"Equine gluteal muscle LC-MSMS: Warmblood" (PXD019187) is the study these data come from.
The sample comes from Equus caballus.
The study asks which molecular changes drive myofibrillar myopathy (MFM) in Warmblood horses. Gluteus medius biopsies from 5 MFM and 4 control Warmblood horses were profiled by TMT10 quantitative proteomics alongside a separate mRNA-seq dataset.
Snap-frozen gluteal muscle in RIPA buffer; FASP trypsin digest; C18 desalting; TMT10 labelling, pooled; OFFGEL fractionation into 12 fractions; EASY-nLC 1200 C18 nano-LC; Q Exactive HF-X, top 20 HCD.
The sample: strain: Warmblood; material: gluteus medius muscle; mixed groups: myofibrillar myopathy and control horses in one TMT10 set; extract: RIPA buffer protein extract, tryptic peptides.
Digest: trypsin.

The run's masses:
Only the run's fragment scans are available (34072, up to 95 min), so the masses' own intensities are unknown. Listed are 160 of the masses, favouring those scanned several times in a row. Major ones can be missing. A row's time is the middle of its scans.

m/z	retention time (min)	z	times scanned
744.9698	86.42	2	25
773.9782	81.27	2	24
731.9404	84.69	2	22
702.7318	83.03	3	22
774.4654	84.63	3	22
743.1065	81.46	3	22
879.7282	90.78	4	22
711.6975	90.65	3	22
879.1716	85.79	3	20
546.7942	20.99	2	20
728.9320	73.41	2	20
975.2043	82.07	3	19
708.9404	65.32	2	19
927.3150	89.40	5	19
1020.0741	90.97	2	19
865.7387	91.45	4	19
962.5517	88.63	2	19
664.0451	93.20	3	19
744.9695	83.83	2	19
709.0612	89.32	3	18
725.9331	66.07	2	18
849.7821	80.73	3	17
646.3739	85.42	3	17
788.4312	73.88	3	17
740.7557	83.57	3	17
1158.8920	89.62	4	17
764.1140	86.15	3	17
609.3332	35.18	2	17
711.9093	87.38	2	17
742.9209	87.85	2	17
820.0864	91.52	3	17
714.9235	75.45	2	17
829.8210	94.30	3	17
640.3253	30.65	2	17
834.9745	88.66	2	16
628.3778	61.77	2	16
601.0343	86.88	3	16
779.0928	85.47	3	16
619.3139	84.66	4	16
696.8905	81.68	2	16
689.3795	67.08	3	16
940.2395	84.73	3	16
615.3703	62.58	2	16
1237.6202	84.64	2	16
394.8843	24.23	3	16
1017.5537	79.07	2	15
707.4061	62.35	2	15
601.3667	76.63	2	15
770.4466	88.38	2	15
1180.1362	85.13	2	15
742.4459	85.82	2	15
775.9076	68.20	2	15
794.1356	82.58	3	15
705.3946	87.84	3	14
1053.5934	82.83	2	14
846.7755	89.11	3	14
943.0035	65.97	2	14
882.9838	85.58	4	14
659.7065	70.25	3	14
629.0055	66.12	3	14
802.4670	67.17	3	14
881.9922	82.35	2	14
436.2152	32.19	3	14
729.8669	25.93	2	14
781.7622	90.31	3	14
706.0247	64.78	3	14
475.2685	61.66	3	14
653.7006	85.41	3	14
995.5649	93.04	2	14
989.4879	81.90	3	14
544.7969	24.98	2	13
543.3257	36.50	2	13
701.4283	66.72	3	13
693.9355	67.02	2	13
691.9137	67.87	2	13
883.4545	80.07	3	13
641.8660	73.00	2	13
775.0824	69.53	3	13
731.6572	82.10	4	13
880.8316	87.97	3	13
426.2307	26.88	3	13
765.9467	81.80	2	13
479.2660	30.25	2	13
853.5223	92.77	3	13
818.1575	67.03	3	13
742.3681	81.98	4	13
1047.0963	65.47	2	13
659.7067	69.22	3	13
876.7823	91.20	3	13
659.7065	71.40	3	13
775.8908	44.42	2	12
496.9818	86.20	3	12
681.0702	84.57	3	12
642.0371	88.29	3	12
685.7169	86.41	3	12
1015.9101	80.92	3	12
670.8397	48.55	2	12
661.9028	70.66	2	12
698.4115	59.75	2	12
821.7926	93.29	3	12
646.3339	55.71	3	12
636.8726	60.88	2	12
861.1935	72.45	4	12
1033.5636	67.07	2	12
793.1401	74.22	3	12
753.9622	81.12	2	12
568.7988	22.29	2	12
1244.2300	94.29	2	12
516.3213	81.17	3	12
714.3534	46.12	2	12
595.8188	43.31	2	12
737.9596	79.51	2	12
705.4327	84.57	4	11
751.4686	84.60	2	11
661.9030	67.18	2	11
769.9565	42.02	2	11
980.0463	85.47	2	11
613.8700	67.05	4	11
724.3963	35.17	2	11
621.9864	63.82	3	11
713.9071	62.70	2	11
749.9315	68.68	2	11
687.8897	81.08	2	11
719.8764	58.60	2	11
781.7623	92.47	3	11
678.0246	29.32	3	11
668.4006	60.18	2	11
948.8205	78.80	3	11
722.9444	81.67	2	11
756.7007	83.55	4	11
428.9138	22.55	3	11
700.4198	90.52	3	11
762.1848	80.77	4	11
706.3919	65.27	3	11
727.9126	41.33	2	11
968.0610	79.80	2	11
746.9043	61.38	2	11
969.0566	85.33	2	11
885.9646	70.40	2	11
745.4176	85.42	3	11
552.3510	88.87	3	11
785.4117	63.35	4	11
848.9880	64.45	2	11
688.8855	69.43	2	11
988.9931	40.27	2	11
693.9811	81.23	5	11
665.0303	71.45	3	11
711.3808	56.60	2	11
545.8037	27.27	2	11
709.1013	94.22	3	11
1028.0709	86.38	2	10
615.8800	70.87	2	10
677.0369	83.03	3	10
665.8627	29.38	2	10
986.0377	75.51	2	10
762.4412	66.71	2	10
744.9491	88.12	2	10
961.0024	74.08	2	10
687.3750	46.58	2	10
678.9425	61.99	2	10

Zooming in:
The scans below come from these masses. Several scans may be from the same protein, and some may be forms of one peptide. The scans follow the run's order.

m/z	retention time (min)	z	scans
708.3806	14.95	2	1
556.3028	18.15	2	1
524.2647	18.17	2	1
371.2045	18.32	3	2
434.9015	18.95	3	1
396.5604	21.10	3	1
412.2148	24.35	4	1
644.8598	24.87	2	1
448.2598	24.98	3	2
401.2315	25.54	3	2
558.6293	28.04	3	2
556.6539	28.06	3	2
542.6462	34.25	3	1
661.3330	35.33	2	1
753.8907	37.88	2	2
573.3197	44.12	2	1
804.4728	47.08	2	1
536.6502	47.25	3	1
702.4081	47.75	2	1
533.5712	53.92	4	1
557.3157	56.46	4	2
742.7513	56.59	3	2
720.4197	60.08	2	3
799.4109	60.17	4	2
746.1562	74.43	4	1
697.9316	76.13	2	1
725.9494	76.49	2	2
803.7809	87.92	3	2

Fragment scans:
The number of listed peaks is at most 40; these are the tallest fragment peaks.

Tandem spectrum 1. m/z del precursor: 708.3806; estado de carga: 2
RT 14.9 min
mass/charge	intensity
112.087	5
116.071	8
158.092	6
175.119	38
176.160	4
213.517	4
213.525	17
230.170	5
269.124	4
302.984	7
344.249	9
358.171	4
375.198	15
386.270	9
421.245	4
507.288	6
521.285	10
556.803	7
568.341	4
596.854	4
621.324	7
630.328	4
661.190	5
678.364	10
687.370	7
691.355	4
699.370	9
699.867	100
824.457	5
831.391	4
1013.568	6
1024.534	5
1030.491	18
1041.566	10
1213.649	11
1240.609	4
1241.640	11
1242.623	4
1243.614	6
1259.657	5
Marked peaks:
* 175.12 = y1
* 375.20 = y3
* 831.39 = y7
* 1030.49 = y9
* 386.27 = b1
* 421.25 = b5^2
* 1041.57 = b7
* 521.29 = b7^2
* 556.80 = b8^2
* 1241.64 = b9
* 621.32 = b9^2
* 158.09 = y1-NH3
* 358.17 = y3-NH3
* 568.34 = b3-NH3
* 824.46 = b5-NH3
* 1024.53 = b7-NH3
* 1013.57 = a7
* 1213.65 = a9
* 699.37 = parent-H2O^2
* 699.87 = parent-NH3^2
* 112.09 = immonium R-NH3
* 230.17 = whole tag
Proposed peptides:
1. (tmt)-RAQQQAEAER	0.99
Source protein: Plectin (PLEC, A0A9L0RSR0)

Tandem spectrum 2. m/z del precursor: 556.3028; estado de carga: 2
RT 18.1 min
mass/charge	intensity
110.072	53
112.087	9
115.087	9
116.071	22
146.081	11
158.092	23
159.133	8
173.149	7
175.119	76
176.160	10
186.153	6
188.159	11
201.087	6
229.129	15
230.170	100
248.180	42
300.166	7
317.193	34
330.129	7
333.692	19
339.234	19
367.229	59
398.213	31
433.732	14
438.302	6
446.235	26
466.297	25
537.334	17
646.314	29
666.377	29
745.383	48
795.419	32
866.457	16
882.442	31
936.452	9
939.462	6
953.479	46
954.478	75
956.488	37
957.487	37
Marked peaks:
* 175.12 = y1
* 317.19 = y3
* 446.24 = y4
* 646.31 = y6
* 745.38 = y7
* 367.23 = b1
* 466.30 = b2
* 537.33 = b3
* 666.38 = b4
* 333.69 = b4^2
* 795.42 = b5
* 398.21 = b5^2
* 866.46 = b6
* 433.73 = b6^2
* 158.09 = y1-NH3
* 229.13 = y2-NH3
* 300.17 = y3-NH3
* 339.23 = a1
* 438.30 = a2
* 201.09 = int(AE)
* 330.13 = int(AEE)
* 110.07 = immonium H
* 112.09 = immonium R-NH3
* 230.17 = whole tag
Proposed peptides:
1. (tmt)-HVAEEAAR	0.99
Source protein: Plectin (PLEC, A0A9L0RSR0)

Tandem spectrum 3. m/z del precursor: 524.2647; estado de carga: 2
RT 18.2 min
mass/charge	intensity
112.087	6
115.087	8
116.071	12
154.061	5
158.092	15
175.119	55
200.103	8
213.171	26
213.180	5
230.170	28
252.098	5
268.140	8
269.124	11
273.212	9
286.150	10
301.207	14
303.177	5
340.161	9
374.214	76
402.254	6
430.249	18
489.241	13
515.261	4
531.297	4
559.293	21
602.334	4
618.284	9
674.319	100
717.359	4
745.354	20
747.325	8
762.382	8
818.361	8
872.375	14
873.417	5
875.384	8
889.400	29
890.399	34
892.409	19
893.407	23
Marked peaks:
* 175.12 = y1
* 303.18 = y2
* 374.21 = y3
* 489.24 = y4
* 618.28 = y5
* 747.33 = y6
* 301.21 = b1
* 430.25 = b2
* 559.29 = b3
* 674.32 = b4
* 745.35 = b5
* 873.42 = b6
* 158.09 = y1-NH3
* 286.15 = y2-NH3
* 273.21 = a1
* 402.25 = a2
* 531.30 = a3
* 717.36 = a5
* 515.26 = parent-H2O^2
* 200.10 = int(AQ)
* 112.09 = immonium R-NH3
* 230.17 = whole tag
Proposed peptides:
1. (tmt)-AEEDAQR	0.99
Source protein: Plectin (PLEC, A0A9L0RSR0)

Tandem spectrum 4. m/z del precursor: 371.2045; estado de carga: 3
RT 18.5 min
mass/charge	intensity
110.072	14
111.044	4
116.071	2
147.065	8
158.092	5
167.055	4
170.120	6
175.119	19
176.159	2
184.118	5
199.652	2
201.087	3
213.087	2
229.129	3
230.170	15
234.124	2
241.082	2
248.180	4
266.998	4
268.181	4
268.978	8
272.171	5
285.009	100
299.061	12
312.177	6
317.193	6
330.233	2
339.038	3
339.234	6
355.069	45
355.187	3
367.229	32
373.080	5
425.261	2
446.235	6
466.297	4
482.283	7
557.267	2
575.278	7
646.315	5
Same neutral mass as scan 2, in a different charge state and at about the same time. Shared peaks include scan 2's b1, b2, y1, y3, y4 and y6.
Marked peaks:
* 175.12 = y1
* 317.19 = y3
* 446.24 = y4
* 575.28 = y5
* 646.32 = y6
* 367.23 = b1
* 184.12 = b1^2
* 466.30 = b2
* 158.09 = y1-NH3
* 229.13 = y2-NH3
* 557.27 = y5-H2O
* 339.23 = a1
* 110.07 = immonium H
* 230.17 = whole tag
Proposed peptides:
1. (tmt)-HVAEEAAR	0.99
Source protein: Plectin (PLEC, A0A9L0RSR0)

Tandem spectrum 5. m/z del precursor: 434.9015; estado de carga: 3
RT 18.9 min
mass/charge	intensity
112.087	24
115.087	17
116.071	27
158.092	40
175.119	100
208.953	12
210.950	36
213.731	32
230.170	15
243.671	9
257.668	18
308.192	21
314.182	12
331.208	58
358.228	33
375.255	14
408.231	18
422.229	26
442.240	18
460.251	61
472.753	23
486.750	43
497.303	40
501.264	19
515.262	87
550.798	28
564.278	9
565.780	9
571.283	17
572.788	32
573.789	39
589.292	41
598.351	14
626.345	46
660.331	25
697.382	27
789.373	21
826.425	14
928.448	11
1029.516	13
Marked peaks:
* 175.12 = y1
* 331.21 = y3
* 460.25 = y4
* 589.29 = y5
* 660.33 = y6
* 789.37 = y7
* 358.23 = b1
* 257.67 = b2^2
* 422.23 = b5^2
* 486.75 = b6^2
* 1029.52 = b7
* 515.26 = b7^2
* 158.09 = y1-NH3
* 314.18 = y3-NH3
* 442.24 = y4-H2O
* 571.28 = y5-H2O
* 928.45 = y8-NH3
* 497.30 = b2-NH3
* 626.35 = b3-NH3
* 697.38 = b4-NH3
* 826.43 = b5-NH3
* 112.09 = immonium R-NH3
* 230.17 = whole tag
Proposed peptides:
1. (tmt)-QREAEEGVR	0.99
Source protein: Plectin (PLEC, A0A9L0RSR0)

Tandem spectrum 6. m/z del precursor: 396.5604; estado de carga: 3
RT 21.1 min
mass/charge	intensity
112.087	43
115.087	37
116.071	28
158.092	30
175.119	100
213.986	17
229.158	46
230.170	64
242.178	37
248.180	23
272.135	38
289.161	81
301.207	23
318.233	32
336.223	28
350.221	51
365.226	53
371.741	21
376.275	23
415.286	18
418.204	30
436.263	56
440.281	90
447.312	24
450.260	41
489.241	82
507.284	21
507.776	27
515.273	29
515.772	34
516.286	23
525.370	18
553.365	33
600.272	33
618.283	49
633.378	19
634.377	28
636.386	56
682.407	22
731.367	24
Marked peaks:
* 175.12 = y1
* 289.16 = y2
* 418.20 = y3
* 489.24 = y4
* 618.28 = y5
* 731.37 = y6
* 301.21 = b1
* 229.16 = b2^2
* 350.22 = b4^2
* 450.26 = b6^2
* 507.28 = b7^2
* 158.09 = y1-NH3
* 272.14 = y2-NH3
* 600.27 = y5-H2O
* 440.28 = b2-NH3
* 553.37 = b3-NH3
* 682.41 = b4-NH3
* 112.09 = immonium R-NH3
* 230.17 = whole tag
Proposed peptides:
1. (tmt)-ARIEAENR	0.99
Source protein: Plectin (PLEC, A0A9L0RSR0)

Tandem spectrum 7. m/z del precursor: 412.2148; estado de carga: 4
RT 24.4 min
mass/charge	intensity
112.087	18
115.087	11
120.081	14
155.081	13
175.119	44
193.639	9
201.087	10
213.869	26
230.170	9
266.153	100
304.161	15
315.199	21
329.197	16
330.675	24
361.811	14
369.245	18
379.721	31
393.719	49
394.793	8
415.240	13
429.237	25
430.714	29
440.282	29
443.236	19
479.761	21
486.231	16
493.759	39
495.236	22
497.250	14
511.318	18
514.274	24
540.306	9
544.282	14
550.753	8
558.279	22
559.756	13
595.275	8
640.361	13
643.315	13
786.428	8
Marked peaks:
* 175.12 = y1
* 304.16 = y2
* 266.15 = y4^2
* 330.68 = y5^2
* 430.71 = y7^2
* 495.24 = y8^2
* 559.76 = y9^2
* 595.28 = y10^2
* 193.64 = b1^2
* 329.20 = b4^2
* 786.43 = b5
* 393.72 = b5^2
* 429.24 = b6^2
* 493.76 = b7^2
* 558.28 = b8^2
* 443.24 = y3-NH3
* 514.27 = y4-NH3
* 643.32 = y5-NH3
* 486.23 = y8-H2O^2
* 550.75 = y9-H2O^2
* 440.28 = b2-NH3
* 511.32 = b3-NH3
* 640.36 = b4-NH3
* 201.09 = int(AE)
* 112.09 = immonium R-NH3
* 230.17 = whole tag
Proposed peptides:
1. (tmt)-RAAEEAEEARER	0.99
Source protein: Plectin (PLEC, A0A9L0RSR0)

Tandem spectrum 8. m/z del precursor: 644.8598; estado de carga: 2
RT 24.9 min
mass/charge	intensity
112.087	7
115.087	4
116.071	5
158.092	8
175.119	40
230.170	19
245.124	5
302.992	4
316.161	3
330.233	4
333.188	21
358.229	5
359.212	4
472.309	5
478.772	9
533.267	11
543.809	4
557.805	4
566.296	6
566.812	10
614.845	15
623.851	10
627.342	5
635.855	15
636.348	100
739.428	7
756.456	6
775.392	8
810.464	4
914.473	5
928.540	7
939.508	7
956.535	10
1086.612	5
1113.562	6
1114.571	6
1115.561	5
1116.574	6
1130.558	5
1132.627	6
Marked peaks:
* 175.12 = y1
* 333.19 = y3
* 533.27 = y5
* 775.39 = y7
* 358.23 = b1
* 756.46 = b4
* 956.54 = b6
* 478.77 = b6^2
* 557.81 = b8^2
* 158.09 = y1-NH3
* 245.12 = y2-NH3
* 316.16 = y3-NH3
* 914.47 = y8-NH3
* 739.43 = b4-NH3
* 810.46 = b5-NH3
* 939.51 = b6-NH3
* 330.23 = a1
* 928.54 = a6
* 635.86 = parent-H2O^2
* 636.35 = parent-NH3^2
* 112.09 = immonium R-NH3
* 230.17 = whole tag
Proposed peptides:
1. (tmt)-QRLEAEASR	0.99
Source protein: Plectin (PLEC, A0A9L0RSR0)

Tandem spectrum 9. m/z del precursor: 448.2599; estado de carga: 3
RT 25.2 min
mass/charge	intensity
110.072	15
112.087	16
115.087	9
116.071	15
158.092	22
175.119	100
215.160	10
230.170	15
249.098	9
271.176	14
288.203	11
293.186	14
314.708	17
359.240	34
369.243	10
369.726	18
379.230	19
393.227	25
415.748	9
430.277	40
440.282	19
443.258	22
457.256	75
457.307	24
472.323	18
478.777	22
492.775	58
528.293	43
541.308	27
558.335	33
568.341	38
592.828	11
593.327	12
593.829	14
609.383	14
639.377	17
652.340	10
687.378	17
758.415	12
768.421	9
Marked peaks:
* 175.12 = y1
* 288.20 = y2
* 359.24 = y3
* 430.28 = y4
* 558.34 = y5
* 687.38 = y6
* 758.42 = y7
* 457.31 = b2
* 293.19 = b3^2
* 393.23 = b5^2
* 457.26 = b6^2
* 492.78 = b7^2
* 528.29 = b8^2
* 158.09 = y1-NH3
* 271.18 = y2-NH3
* 541.31 = y5-NH3
* 440.28 = b2-NH3
* 568.34 = b3-NH3
* 639.38 = b4-NH3
* 768.42 = b5-NH3
* 112.09 = immonium R-NH3
* 230.17 = whole tag
Proposed peptides:
1. (tmt)-RAQAEQAALR	0.99
Source protein: Plectin (PLEC, A0A9L0RSR0)

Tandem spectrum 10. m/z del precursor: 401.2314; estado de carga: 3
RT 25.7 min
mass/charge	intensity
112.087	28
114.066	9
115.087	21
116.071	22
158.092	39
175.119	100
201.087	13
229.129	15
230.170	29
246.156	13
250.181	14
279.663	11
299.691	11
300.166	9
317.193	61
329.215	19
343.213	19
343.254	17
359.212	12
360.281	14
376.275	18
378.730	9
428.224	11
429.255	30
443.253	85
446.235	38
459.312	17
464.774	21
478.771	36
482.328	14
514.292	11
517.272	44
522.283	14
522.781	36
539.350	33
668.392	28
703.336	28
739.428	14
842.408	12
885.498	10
Marked peaks:
* 175.12 = y1
* 246.16 = y2
* 317.19 = y3
* 446.24 = y4
* 517.27 = y5
* 703.34 = y7
* 343.25 = b1
* 250.18 = b2^2
* 343.21 = b4^2
* 378.73 = b5^2
* 885.50 = b6
* 443.25 = b6^2
* 478.77 = b7^2
* 514.29 = b8^2
* 158.09 = y1-NH3
* 229.13 = y2-NH3
* 300.17 = y3-NH3
* 428.22 = y4-H2O
* 842.41 = y8-NH3
* 482.33 = b2-NH3
* 539.35 = b3-NH3
* 668.39 = b4-NH3
* 739.43 = b5-NH3
* 201.09 = int(EA)
* 112.09 = immonium R-NH3
* 230.17 = whole tag
Proposed peptides:
1. (tmt)-LRGEAEAAR	0.99
Source protein: Plectin (PLEC, A0A9L0RSR0)

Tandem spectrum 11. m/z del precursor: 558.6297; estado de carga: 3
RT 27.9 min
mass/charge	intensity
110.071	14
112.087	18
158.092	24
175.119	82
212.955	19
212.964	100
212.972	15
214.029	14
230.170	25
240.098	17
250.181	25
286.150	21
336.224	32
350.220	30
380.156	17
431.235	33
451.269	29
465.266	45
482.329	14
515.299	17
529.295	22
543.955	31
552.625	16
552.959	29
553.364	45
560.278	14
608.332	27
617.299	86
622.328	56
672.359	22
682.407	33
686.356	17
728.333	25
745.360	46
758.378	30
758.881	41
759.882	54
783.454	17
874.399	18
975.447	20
Marked peaks:
* 175.12 = y1
* 431.24 = y3
* 560.28 = y4
* 617.30 = y5
* 745.36 = y6
* 874.40 = y7
* 975.45 = y8
* 250.18 = b2^2
* 350.22 = b4^2
* 465.27 = b6^2
* 529.30 = b7^2
* 622.33 = b9^2
* 686.36 = b10^2
* 158.09 = y1-NH3
* 286.15 = y2-NH3
* 728.33 = y6-NH3
* 482.33 = b2-NH3
* 553.36 = b3-NH3
* 682.41 = b4-NH3
* 783.45 = b5-NH3
* 552.63 = parent-H2O^3
* 552.96 = parent-NH3^3
* 112.09 = immonium R-NH3
* 230.17 = whole tag
Proposed peptides:
1. (tmt)-LRAETEQGEQQR	0.99
Source protein: Plectin (PLEC, A0A9L0RSR0)

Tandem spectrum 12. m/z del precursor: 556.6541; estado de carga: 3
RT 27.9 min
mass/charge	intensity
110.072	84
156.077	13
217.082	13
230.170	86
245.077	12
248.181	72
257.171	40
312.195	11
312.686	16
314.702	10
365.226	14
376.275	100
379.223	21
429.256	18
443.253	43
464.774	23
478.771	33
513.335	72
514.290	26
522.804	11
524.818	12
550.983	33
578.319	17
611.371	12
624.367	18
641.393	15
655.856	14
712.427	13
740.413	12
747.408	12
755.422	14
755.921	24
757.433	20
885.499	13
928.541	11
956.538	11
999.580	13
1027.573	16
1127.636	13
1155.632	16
Marked peaks:
* 376.28 = y1
* 513.34 = y2
* 257.17 = y2^2
* 641.39 = y3
* 712.43 = y4
* 314.70 = b3^2
* 757.43 = b4
* 379.22 = b4^2
* 885.50 = b5
* 443.25 = b5^2
* 956.54 = b6
* 478.77 = b6^2
* 1027.57 = b7
* 514.29 = b7^2
* 1155.63 = b8
* 578.32 = b8^2
* 624.37 = y3-NH3
* 312.69 = y3-NH3^2
* 611.37 = b3-NH3
* 740.41 = b4-NH3
* 928.54 = a6
* 999.58 = a7
* 1127.64 = a8
* 550.98 = parent-NH3^3
* 110.07 = immonium H
* 230.17 = whole tag
Proposed peptides:
1. (tmt)-RLEEQAAQHK(tmt)	0.99
Source protein: Plectin (PLEC, A0A9L0RSR0)

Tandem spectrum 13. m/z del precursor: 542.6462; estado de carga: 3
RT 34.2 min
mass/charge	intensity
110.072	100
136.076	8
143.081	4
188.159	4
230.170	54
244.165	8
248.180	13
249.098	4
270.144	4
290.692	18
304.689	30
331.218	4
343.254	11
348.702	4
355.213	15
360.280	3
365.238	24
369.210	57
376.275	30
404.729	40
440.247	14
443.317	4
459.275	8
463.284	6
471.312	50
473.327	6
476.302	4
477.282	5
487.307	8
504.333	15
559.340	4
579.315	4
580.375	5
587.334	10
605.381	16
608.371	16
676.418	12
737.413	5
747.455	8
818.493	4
Marked peaks:
* 376.28 = y1
* 504.33 = y2
* 605.38 = y3
* 676.42 = y4
* 747.46 = y5
* 818.49 = y6
* 343.25 = b1
* 471.31 = b2
* 608.37 = b3
* 304.69 = b3^2
* 737.41 = b4
* 369.21 = b4^2
* 404.73 = b5^2
* 440.25 = b6^2
* 487.31 = y2-NH3
* 443.32 = a2
* 580.38 = a3
* 143.08 = int(AA)
* 110.07 = immonium H
* 230.17 = whole tag
Proposed peptides:
1. (tmt)-LQHEAAAATQK(tmt)	0.99
Source protein: Plectin (PLEC, A0A9L0RSR0)

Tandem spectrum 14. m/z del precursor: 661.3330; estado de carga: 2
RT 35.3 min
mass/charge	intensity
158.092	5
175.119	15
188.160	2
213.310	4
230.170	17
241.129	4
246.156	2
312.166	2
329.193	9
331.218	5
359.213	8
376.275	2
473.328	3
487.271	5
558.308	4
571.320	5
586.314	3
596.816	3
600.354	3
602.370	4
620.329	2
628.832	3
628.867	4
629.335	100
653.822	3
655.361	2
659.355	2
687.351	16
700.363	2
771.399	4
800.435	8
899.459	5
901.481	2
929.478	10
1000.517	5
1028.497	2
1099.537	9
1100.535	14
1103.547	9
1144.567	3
Marked peaks:
* 175.12 = y1
* 359.21 = b1
* 487.27 = b2
* 558.31 = b3
* 687.35 = b4
* 800.44 = b5
* 929.48 = b6
* 1000.52 = b7
* 158.09 = y1-NH3
* 329.19 = y3-CH4SO
* 571.32 = y5-CH4SO
* 700.36 = y6-CH4SO
* 771.40 = y7-CH4SO
* 899.46 = y8-CH4SO
* 331.22 = a1
* 659.36 = a4
* 901.48 = a6
* 629.34 = parent-CH4SO^2
* 230.17 = whole tag
Proposed peptides:
1. (tmt)-EQAELEAM(ox)R	0.99
Source protein: Plectin (PLEC, A0A9L0RSR0)

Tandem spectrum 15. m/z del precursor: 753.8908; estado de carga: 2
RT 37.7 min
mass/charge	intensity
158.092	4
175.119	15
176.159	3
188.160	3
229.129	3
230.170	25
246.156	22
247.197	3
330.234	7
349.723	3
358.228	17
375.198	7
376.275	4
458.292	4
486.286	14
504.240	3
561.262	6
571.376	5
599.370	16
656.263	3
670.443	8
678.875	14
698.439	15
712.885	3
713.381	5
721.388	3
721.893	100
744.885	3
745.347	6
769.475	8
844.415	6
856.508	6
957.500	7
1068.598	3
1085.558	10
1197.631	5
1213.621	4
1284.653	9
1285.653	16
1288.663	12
Marked peaks:
* 175.12 = y1
* 246.16 = y2
* 375.20 = y3
* 504.24 = y4
* 358.23 = b1
* 486.29 = b2
* 599.37 = b3
* 698.44 = b4
* 769.48 = b5
* 856.51 = b6
* 158.09 = y1-NH3
* 229.13 = y2-NH3
* 745.35 = y7-CH4SO
* 844.42 = y8-CH4SO
* 957.50 = y9-CH4SO
* 1085.56 = y10-CH4SO
* 1197.63 = b9-CH4SO
* 330.23 = a1
* 458.29 = a2
* 571.38 = a3
* 670.44 = a4
* 721.89 = parent-CH4SO^2
* 744.89 = parent-H2O^2
* 230.17 = whole tag
Proposed peptides:
1. (tmt)-QQLVASM(ox)EEAR	0.99
Source protein: Plectin (PLEC, A0A9L0RSR0)

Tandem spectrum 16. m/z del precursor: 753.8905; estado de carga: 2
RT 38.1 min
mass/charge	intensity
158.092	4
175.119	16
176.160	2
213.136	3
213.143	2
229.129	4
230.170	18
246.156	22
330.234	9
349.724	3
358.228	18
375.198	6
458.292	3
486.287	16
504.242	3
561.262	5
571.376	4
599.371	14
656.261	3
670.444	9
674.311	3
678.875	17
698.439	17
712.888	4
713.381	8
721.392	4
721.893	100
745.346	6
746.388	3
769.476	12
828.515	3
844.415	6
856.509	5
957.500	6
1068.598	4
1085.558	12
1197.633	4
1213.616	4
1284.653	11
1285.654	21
The same precursor as scan 15 and at about the same time. Shared peaks include scan 15's b3, b4, b5, b6, y1, y2, y3 and y4.
Marked peaks:
* 175.12 = y1
* 246.16 = y2
* 375.20 = y3
* 504.24 = y4
* 358.23 = b1
* 486.29 = b2
* 599.37 = b3
* 698.44 = b4
* 769.48 = b5
* 856.51 = b6
* 158.09 = y1-NH3
* 229.13 = y2-NH3
* 674.31 = y6-CH4SO
* 745.35 = y7-CH4SO
* 844.42 = y8-CH4SO
* 957.50 = y9-CH4SO
* 1085.56 = y10-CH4SO
* 1197.63 = b9-CH4SO
* 330.23 = a1
* 458.29 = a2
* 571.38 = a3
* 670.44 = a4
* 828.52 = a6
* 721.89 = parent-CH4SO^2
* 230.17 = whole tag
Proposed peptides:
1. (tmt)-QQLVASM(ox)EEAR	0.99
Source protein: Plectin (PLEC, A0A9L0RSR0)

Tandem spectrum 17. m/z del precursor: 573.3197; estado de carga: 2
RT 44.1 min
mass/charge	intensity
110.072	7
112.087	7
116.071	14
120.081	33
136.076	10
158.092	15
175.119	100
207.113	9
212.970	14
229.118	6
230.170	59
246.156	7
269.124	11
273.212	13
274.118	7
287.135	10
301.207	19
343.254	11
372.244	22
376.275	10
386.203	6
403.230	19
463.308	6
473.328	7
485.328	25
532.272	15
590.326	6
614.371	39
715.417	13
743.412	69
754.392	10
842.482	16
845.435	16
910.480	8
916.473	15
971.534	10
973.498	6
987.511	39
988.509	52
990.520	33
Marked peaks:
* 175.12 = y1
* 403.23 = y3
* 532.27 = y4
* 845.44 = y7
* 301.21 = b1
* 372.24 = b2
* 485.33 = b3
* 614.37 = b4
* 743.41 = b5
* 842.48 = b6
* 158.09 = y1-NH3
* 287.14 = y2-NH3
* 386.20 = y3-NH3
* 273.21 = a1
* 715.42 = a5
* 229.12 = int(EV)
* 112.09 = immonium R-NH3
* 230.17 = whole tag
Proposed peptides:
1. (tmt)-AALEEVER	0.99
Source protein: Plectin (PLEC, A0A9L0RSR0)

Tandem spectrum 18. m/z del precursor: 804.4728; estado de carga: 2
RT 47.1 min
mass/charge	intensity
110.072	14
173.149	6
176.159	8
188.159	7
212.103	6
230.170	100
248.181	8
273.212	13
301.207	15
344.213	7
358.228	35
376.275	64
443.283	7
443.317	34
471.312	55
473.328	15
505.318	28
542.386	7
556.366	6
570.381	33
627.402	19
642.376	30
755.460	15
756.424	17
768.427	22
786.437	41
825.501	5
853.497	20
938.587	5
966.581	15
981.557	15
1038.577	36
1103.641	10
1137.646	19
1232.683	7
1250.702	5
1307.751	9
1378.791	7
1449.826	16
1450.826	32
Marked peaks:
* 376.28 = y1
* 505.32 = y2
* 642.38 = y3
* 755.46 = y4
* 981.56 = y6
* 1038.58 = y7
* 1137.65 = y8
* 1307.75 = y10
* 301.21 = b1
* 358.23 = b2
* 471.31 = b3
* 570.38 = b4
* 627.40 = b5
* 853.50 = b7
* 966.58 = b8
* 1103.64 = b9
* 1232.68 = b10
* 273.21 = a1
* 443.32 = a3
* 542.39 = a4
* 825.50 = a7
* 938.59 = a8
* 110.07 = immonium H
* 230.17 = whole tag
Proposed peptides:
1. (tmt)-AGIVGPELHEK(tmt)	0.99
Source protein: Plectin (PLEC, A0A9L0RSR0)

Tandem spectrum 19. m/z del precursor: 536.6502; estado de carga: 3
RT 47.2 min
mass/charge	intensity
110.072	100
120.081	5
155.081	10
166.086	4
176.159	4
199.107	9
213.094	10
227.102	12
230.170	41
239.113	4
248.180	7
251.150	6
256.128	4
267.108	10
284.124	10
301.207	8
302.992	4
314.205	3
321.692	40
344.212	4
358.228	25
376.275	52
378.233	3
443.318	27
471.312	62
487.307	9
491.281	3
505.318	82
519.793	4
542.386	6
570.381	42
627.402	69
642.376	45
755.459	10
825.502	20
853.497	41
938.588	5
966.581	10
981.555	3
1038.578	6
The same neutral mass as scan 18, at another charge and at about the same time. Recurring here: that scan's b7, b8, y1, y2, y3, y4, y6 and y7.
Marked peaks:
* 376.28 = y1
* 505.32 = y2
* 642.38 = y3
* 321.69 = y3^2
* 755.46 = y4
* 378.23 = y4^2
* 981.56 = y6
* 491.28 = y6^2
* 1038.58 = y7
* 519.79 = y7^2
* 301.21 = b1
* 358.23 = b2
* 471.31 = b3
* 570.38 = b4
* 627.40 = b5
* 853.50 = b7
* 966.58 = b8
* 487.31 = y2-H2O
* 443.32 = a3
* 542.39 = a4
* 825.50 = a7
* 938.59 = a8
* 155.08 = int(GP)
* 199.11 = int(PE-CO)
* 227.10 = int(PE)
* 239.11 = int(HE-CO)
* 251.15 = int(LH)
* 267.11 = int(HE)
* 284.12 = int(GPE)
* 110.07 = immonium H
* 230.17 = whole tag
Proposed peptides:
1. (tmt)-AGIVGPELHEK(tmt)	0.99
Source protein: Plectin (PLEC, A0A9L0RSR0)

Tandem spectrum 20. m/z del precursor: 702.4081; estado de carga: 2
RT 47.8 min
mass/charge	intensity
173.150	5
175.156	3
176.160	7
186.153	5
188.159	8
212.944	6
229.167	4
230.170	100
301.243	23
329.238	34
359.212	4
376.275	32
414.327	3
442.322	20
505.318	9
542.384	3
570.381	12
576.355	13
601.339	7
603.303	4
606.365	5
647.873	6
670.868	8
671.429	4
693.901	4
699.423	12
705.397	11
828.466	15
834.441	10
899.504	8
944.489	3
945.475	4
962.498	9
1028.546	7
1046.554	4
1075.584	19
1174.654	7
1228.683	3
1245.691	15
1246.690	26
Marked peaks:
* 376.28 = y1
* 505.32 = y2
* 576.36 = y3
* 705.40 = y4
* 834.44 = y5
* 962.50 = y6
* 1075.58 = y7
* 329.24 = b1
* 442.32 = b2
* 570.38 = b3
* 699.42 = b4
* 828.47 = b5
* 899.50 = b6
* 1028.55 = b7
* 944.49 = y6-H2O
* 945.48 = y6-NH3
* 301.24 = a1
* 414.33 = a2
* 542.38 = a3
* 671.43 = a4
* 693.90 = parent-NH3^2
* 230.17 = whole tag
Proposed peptides:
1. (tmt)-VLQEEAEK(tmt)	0.99
Source protein: Plectin (PLEC, A0A9L0RSR0)

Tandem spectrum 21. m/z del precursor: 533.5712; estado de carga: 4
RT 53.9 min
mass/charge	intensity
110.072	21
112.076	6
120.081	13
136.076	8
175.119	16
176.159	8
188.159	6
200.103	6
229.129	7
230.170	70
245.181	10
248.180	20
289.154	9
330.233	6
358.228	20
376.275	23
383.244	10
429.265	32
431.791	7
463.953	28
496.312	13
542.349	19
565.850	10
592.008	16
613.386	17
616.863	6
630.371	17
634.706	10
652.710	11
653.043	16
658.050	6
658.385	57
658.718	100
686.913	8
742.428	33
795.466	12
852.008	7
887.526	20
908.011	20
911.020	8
Marked peaks:
* 376.28 = y1
* 431.79 = y3^2
* 496.31 = y4^2
* 383.24 = y5^3
* 463.95 = y7^3
* 795.47 = y9^2
* 852.01 = y10^2
* 887.53 = y11^2
* 358.23 = b1
* 429.27 = b2
* 542.35 = b3
* 613.39 = b4
* 742.43 = b5
* 565.85 = y5-NH3^2
* 630.37 = y6-NH3^2
* 686.91 = y7-NH3^2
* 330.23 = a1
* 230.17 = whole tag
Proposed peptides:
1. (tmt)-QAIAELEREK(tmt)EK(tmt)	0.99
Source protein: Plectin (PLEC, A0A9L0RSR0)

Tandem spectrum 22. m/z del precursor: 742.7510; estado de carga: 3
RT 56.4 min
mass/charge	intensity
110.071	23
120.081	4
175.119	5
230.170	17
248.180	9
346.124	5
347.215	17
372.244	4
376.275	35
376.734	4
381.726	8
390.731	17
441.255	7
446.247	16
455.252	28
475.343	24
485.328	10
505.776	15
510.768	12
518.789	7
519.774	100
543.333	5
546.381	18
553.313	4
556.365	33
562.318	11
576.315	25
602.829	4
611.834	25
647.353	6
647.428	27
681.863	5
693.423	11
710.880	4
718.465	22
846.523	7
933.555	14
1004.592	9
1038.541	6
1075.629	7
Marked peaks:
* 376.28 = y1
* 475.34 = y2
* 546.38 = y3
* 647.43 = y4
* 718.47 = y5
* 846.52 = y6
* 933.56 = y7
* 1004.59 = y8
* 1075.63 = y9
* 372.24 = b2
* 485.33 = b3
* 556.37 = b4
* 693.42 = b5
* 347.22 = b5^2
* 390.73 = b6^2
* 455.25 = b7^2
* 1038.54 = b8
* 519.77 = b8^2
* 576.32 = b9^2
* 611.83 = b10^2
* 647.35 = b11^2
* 381.73 = b6-H2O^2
* 446.25 = b7-H2O^2
* 510.77 = b8-H2O^2
* 602.83 = b10-H2O^2
* 681.86 = b12-H2O^2
* 346.12 = int(SEE)
* 110.07 = immonium H
* 230.17 = whole tag
Proposed peptides:
1. (tmt)-AALAHSEEIAASQATAVK(tmt)	0.99
Source protein: Plectin (PLEC, A0A9L0RSR0)

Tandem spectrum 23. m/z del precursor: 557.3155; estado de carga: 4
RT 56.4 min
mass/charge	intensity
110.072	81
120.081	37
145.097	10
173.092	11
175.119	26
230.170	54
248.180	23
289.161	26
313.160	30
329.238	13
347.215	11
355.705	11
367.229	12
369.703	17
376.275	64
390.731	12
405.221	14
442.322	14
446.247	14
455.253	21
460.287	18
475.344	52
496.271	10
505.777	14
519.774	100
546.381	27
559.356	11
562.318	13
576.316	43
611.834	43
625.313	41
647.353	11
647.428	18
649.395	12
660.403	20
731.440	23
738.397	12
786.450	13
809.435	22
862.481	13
The same neutral mass as scan 22, in a different charge state and at about the same time. Shared peaks include that scan's b8^2, b9^2, b10^2, b11^2, y1, y2, y3 and y4.
Marked peaks:
* 376.28 = y1
* 475.34 = y2
* 546.38 = y3
* 647.43 = y4
* 347.22 = b5^2
* 390.73 = b6^2
* 455.25 = b7^2
* 519.77 = b8^2
* 576.32 = b9^2
* 611.83 = b10^2
* 647.35 = b11^2
* 446.25 = b7-H2O^2
* 145.10 = int(AT-CO)
* 173.09 = int(AT)
* 110.07 = immonium H
* 230.17 = whole tag
Proposed peptides:
1. (tmt)-AALAHSEEIAASQATAVK(tmt)	0.99
Source protein: Plectin (PLEC, A0A9L0RSR0)

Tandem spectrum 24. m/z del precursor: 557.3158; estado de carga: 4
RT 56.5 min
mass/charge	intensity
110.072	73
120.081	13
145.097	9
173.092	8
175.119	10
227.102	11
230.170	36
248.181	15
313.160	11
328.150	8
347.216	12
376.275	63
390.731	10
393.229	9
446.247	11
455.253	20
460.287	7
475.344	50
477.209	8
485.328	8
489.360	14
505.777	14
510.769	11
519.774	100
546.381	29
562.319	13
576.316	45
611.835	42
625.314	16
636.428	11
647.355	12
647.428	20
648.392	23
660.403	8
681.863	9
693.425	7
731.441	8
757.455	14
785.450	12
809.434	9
Same precursor as scan 23 and at about the same time. Recurring here: that scan's b8^2, b9^2, b10^2, b11^2, y1, y2, y3 and y4.
Marked peaks:
* 376.28 = y1
* 475.34 = y2
* 546.38 = y3
* 647.43 = y4
* 485.33 = b3
* 693.43 = b5
* 347.22 = b5^2
* 390.73 = b6^2
* 455.25 = b7^2
* 519.77 = b8^2
* 576.32 = b9^2
* 611.84 = b10^2
* 647.36 = b11^2
* 446.25 = b7-H2O^2
* 510.77 = b8-H2O^2
* 681.86 = b12-H2O^2
* 145.10 = int(AT-CO)
* 173.09 = int(AT)
* 110.07 = immonium H
* 230.17 = whole tag
Proposed peptides:
1. (tmt)-AALAHSEEIAASQATAVK(tmt)	0.99
Source protein: Plectin (PLEC, A0A9L0RSR0)

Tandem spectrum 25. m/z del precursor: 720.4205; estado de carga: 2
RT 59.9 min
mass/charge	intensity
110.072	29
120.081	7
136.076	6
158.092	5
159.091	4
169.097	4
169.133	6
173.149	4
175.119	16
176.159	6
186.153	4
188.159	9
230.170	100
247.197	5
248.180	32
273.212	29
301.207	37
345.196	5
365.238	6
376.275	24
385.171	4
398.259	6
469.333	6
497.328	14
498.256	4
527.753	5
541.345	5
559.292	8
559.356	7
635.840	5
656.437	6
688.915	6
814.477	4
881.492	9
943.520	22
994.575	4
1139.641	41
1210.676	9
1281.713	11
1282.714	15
Marked peaks:
* 175.12 = y1
* 559.36 = y5
* 943.52 = y9
* 1139.64 = y11
* 301.21 = b1
* 398.26 = b2
* 497.33 = b3
* 881.49 = b7
* 994.58 = b8
* 158.09 = y1-NH3
* 541.35 = y5-H2O
* 273.21 = a1
* 469.33 = a3
* 385.17 = int(PASE)
* 498.26 = int(PASEL)
* 230.17 = whole tag
Proposed peptides:
1. (tmt)-APVPASELLASR	0.99
Source protein: Plectin (PLEC, A0A9L0RSR0)

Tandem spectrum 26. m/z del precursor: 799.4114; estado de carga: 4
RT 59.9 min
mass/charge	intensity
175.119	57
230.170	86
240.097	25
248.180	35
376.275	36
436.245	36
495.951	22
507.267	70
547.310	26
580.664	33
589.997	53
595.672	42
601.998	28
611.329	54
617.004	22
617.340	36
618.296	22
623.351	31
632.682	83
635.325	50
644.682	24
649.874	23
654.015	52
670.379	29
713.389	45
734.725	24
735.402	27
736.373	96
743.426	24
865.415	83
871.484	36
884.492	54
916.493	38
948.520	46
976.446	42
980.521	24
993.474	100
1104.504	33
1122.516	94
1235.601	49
Marked peaks:
* 175.12 = y1
* 507.27 = y4
* 635.33 = y5
* 736.37 = y6
* 865.42 = y7
* 993.47 = y8
* 1122.52 = y9
* 1235.60 = y10
* 871.48 = b5
* 436.25 = b5^2
* 743.43 = b8^2
* 495.95 = b8^3
* 916.49 = b11^2
* 611.33 = b11^3
* 980.52 = b12^2
* 654.02 = b12^3
* 734.73 = b14^3
* 976.45 = y8-NH3
* 1104.50 = y9-H2O
* 230.17 = whole tag
Proposed peptides:
1. (tmt)-RLQEDK(tmt)EQM(ox)AQQLEQETQGFQR	0.99
Source protein: Plectin (PLEC, A0A9L0RSR0)

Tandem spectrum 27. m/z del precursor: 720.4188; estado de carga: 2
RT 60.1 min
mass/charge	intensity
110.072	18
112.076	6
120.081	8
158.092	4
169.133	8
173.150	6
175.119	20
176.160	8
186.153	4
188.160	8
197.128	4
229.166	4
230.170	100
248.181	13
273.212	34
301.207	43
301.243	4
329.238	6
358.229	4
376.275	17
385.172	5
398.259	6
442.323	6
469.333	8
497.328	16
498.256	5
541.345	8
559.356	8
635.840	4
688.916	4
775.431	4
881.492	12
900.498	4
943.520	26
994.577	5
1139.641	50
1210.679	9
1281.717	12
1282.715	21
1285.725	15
The same precursor as scan 25 and at about the same time. The peaks in common include scan 25's b2, b3, b7, b8, y1, y5, y9 and y11.
Marked peaks:
* 175.12 = y1
* 559.36 = y5
* 775.43 = y7
* 943.52 = y9
* 1139.64 = y11
* 301.21 = b1
* 398.26 = b2
* 497.33 = b3
* 881.49 = b7
* 994.58 = b8
* 158.09 = y1-NH3
* 541.35 = y5-H2O
* 273.21 = a1
* 469.33 = a3
* 169.13 = int(PV-CO)
* 197.13 = int(PV)
* 385.17 = int(PASE)
* 498.26 = int(PASEL)
* 230.17 = whole tag
Proposed peptides:
1. (tmt)-APVPASELLASR	0.99
Source protein: Plectin (PLEC, A0A9L0RSR0)

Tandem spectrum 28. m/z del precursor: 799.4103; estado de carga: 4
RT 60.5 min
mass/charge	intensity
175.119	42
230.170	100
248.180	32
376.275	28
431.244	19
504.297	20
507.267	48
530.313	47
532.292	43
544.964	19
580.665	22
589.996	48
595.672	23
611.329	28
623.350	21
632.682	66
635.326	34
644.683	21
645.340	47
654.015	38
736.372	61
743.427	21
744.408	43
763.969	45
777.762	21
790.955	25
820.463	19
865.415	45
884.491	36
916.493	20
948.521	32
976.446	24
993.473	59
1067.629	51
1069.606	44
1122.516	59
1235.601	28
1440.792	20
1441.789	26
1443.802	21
Same precursor as scan 26. The peaks in common include scan 26's y1, y4, y5, y6, y7, y8, y9 and y10.
Marked peaks:
* 175.12 = y1
* 507.27 = y4
* 635.33 = y5
* 736.37 = y6
* 865.42 = y7
* 993.47 = y8
* 1122.52 = y9
* 1235.60 = y10
* 743.43 = b8^2
* 544.96 = b9^3
* 916.49 = b11^2
* 611.33 = b11^3
* 654.02 = b12^3
* 976.45 = y8-NH3
* 230.17 = whole tag
Proposed peptides:
1. (tmt)-RLQEDK(tmt)EQM(ox)AQQLEQETQGFQR	0.99
Source protein: Plectin (PLEC, A0A9L0RSR0)

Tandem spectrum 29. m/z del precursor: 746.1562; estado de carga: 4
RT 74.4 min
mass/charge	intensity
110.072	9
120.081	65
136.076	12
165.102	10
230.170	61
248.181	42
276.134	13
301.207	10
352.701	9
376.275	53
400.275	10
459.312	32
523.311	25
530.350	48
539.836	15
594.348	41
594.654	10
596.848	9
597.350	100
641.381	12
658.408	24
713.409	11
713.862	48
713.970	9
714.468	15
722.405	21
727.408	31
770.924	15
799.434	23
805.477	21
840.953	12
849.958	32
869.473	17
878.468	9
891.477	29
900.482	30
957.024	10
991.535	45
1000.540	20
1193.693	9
Marked peaks:
* 376.28 = y1
* 523.31 = y2
* 594.35 = y3
* 722.41 = y4
* 869.47 = y5
* 301.21 = b1
* 400.28 = b2
* 539.84 = b6^2
* 1193.69 = b7
* 597.35 = b7^2
* 727.41 = b9^2
* 770.92 = b10^2
* 799.43 = b11^2
* 849.96 = b12^2
* 900.48 = b13^2
* 957.02 = b14^2
* 1000.54 = b15^2
* 459.31 = y2-CH4SO
* 530.35 = y3-CH4SO
* 658.41 = y4-CH4SO
* 805.48 = y5-CH4SO
* 840.95 = b12-H2O^2
* 891.48 = b13-H2O^2
* 991.54 = b15-H2O^2
* 276.13 = int(FQ)
* 120.08 = immonium F
* 136.08 = immonium Y
* 230.17 = whole tag
Proposed peptides:
1. (tmt)-AVTGYK(tmt)DPYSGTTISLFQAM(ox)K(tmt)	0.99
Source protein: Plectin (PLEC, A0A9L0RSR0)

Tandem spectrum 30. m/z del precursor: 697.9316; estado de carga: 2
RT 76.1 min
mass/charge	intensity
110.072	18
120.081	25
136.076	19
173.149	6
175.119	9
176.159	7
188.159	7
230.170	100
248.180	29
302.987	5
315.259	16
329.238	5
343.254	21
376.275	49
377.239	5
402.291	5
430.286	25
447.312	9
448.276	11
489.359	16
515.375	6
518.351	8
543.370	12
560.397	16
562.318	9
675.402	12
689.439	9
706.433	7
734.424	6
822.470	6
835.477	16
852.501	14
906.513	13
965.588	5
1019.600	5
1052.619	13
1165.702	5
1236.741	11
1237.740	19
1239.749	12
Marked peaks:
* 376.28 = y1
* 489.36 = y2
* 560.40 = y3
* 689.44 = y4
* 852.50 = y5
* 965.59 = y6
* 1052.62 = y7
* 343.25 = b1
* 430.29 = b2
* 543.37 = b3
* 706.43 = b4
* 835.48 = b5
* 906.51 = b6
* 1019.60 = b7
* 315.26 = a1
* 402.29 = a2
* 515.38 = a3
* 136.08 = immonium Y
* 230.17 = whole tag
Proposed peptides:
1. (tmt)-LSIYEALK(tmt)	0.99
Source protein: Plectin (PLEC, A0A9L0RSR0)
Probably co-isolated: (tmt)-FNALFAQGNYSEAAK(tmt) [z=3] - y2 447.31, y3 518.35, b3 562.32, b4 675.40, y5 734.42, b5 822.47

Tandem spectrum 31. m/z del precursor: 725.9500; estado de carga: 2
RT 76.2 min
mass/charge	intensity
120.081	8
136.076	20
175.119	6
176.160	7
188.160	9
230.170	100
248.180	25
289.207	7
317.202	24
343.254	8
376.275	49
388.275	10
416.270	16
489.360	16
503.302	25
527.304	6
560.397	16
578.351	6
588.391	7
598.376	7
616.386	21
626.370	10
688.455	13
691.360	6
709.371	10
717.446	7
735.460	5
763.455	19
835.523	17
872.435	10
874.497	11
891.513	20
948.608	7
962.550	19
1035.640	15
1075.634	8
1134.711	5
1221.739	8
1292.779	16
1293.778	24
Marked peaks:
* 376.28 = y1
* 489.36 = y2
* 560.40 = y3
* 688.46 = y4
* 835.52 = y5
* 948.61 = y6
* 1035.64 = y7
* 1134.71 = y8
* 317.20 = b1
* 416.27 = b2
* 503.30 = b3
* 616.39 = b4
* 763.46 = b5
* 891.51 = b6
* 962.55 = b7
* 1075.63 = b8
* 598.38 = b4-H2O
* 289.21 = a1
* 388.28 = a2
* 588.39 = a4
* 735.46 = a5
* 717.45 = parent-NH3^2
* 120.08 = immonium F
* 230.17 = whole tag
Proposed peptides:
1. (tmt)-SVSLFQALK(tmt)	0.99
Source protein: Plectin (PLEC, A0A9L0RSR0)

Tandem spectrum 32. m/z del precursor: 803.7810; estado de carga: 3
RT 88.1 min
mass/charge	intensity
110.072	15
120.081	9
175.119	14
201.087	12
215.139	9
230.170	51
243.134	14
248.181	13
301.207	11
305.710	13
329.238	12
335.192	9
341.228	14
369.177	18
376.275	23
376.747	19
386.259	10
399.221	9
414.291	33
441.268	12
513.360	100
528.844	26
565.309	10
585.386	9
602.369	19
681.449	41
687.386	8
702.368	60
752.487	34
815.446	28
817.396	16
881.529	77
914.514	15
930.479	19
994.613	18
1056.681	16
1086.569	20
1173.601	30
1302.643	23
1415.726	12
Marked peaks:
* 175.12 = y1
* 565.31 = y4
* 702.37 = y5
* 817.40 = y6
* 930.48 = y7
* 1086.57 = y9
* 1173.60 = y10
* 1302.64 = y11
* 1415.73 = y12
* 301.21 = b1
* 414.29 = b2
* 513.36 = b3
* 681.45 = b5
* 752.49 = b6
* 881.53 = b7
* 994.61 = b8
* 201.09 = int(AE)
* 215.14 = int(EL-CO)
* 243.13 = int(EL)
* 369.18 = int(PAAE)
* 110.07 = immonium H
* 230.17 = whole tag
Proposed peptides:
1. (tmt)-ALVPAAELLESGVIDHNLYR	0.99
Source protein: Plectin (PLEC, A0A9L0RSR0)
Probably co-isolated: (tmt)-VAEGTQVIELPFK(tmt)GDDITM(ox)VLILPK(tmt)PEK(tmt) [z=5] - y1 376.28, y3 602.37, b5 687.39, b6 815.45, b7 914.51, y5 1056.68

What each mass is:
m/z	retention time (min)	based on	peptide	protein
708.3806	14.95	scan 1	(tmt)-RAQQQAEAER	PLEC
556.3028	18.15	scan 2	(tmt)-HVAEEAAR	PLEC
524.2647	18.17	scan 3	(tmt)-AEEDAQR	PLEC
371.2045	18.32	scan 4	(tmt)-HVAEEAAR	PLEC
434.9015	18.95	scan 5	(tmt)-QREAEEGVR	PLEC
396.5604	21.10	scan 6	(tmt)-ARIEAENR	PLEC
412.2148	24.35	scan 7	(tmt)-RAAEEAEEARER	PLEC
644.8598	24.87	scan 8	(tmt)-QRLEAEASR	PLEC
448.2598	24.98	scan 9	(tmt)-RAQAEQAALR	PLEC
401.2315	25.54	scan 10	(tmt)-LRGEAEAAR	PLEC
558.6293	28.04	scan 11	(tmt)-LRAETEQGEQQR	PLEC
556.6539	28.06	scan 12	(tmt)-RLEEQAAQHK(tmt)	PLEC
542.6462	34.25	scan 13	(tmt)-LQHEAAAATQK(tmt)	PLEC
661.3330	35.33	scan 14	(tmt)-EQAELEAM(ox)R	PLEC
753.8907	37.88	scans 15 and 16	(tmt)-QQLVASM(ox)EEAR	PLEC
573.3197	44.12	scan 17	(tmt)-AALEEVER	PLEC
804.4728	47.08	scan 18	(tmt)-AGIVGPELHEK(tmt)	PLEC
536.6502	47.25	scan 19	(tmt)-AGIVGPELHEK(tmt)	PLEC
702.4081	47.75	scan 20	(tmt)-VLQEEAEK(tmt)	PLEC
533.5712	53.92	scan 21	(tmt)-QAIAELEREK(tmt)EK(tmt)	PLEC
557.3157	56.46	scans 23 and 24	(tmt)-AALAHSEEIAASQATAVK(tmt)	PLEC
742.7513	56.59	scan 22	(tmt)-AALAHSEEIAASQATAVK(tmt)	PLEC
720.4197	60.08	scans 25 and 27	(tmt)-APVPASELLASR	PLEC
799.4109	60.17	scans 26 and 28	(tmt)-RLQEDK(tmt)EQM(ox)AQQLEQETQGFQR	PLEC
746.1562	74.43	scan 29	(tmt)-AVTGYK(tmt)DPYSGTTISLFQAM(ox)K(tmt)	PLEC
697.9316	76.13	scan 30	(tmt)-LSIYEALK(tmt)	PLEC
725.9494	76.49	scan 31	(tmt)-SVSLFQALK(tmt)	PLEC
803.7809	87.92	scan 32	(tmt)-ALVPAAELLESGVIDHNLYR	PLEC

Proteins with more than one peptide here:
- Scans 1, 2, 3, 4, 5, 6, 7, 8, 9, 10, 11, 12, 13, 14, 15, 16, 17, 18, 19, 20, 21, 22, 23, 24, 25, 26, 27, 28, 29, 30, 31 and 32: 25 peptides of Plectin (PLEC, A0A9L0RSR0). These scans cover residues 1843-1852, 1948-1959, 1969-1979, 2017-2025, 2109-2118, 2193-2201, 2236-2243, 2309-2329, 2379-2388, 2475-2482, 2495-2502, 2505-2512, 2575-2596, 2629-2635, 2680-2691, 2776-2786, 2789-2797, 2837-2854, 3209-3228, 3268-3275, 3343-3351, 3540-3551, 3645-3655 and 3662-3682 of its 4777 residues.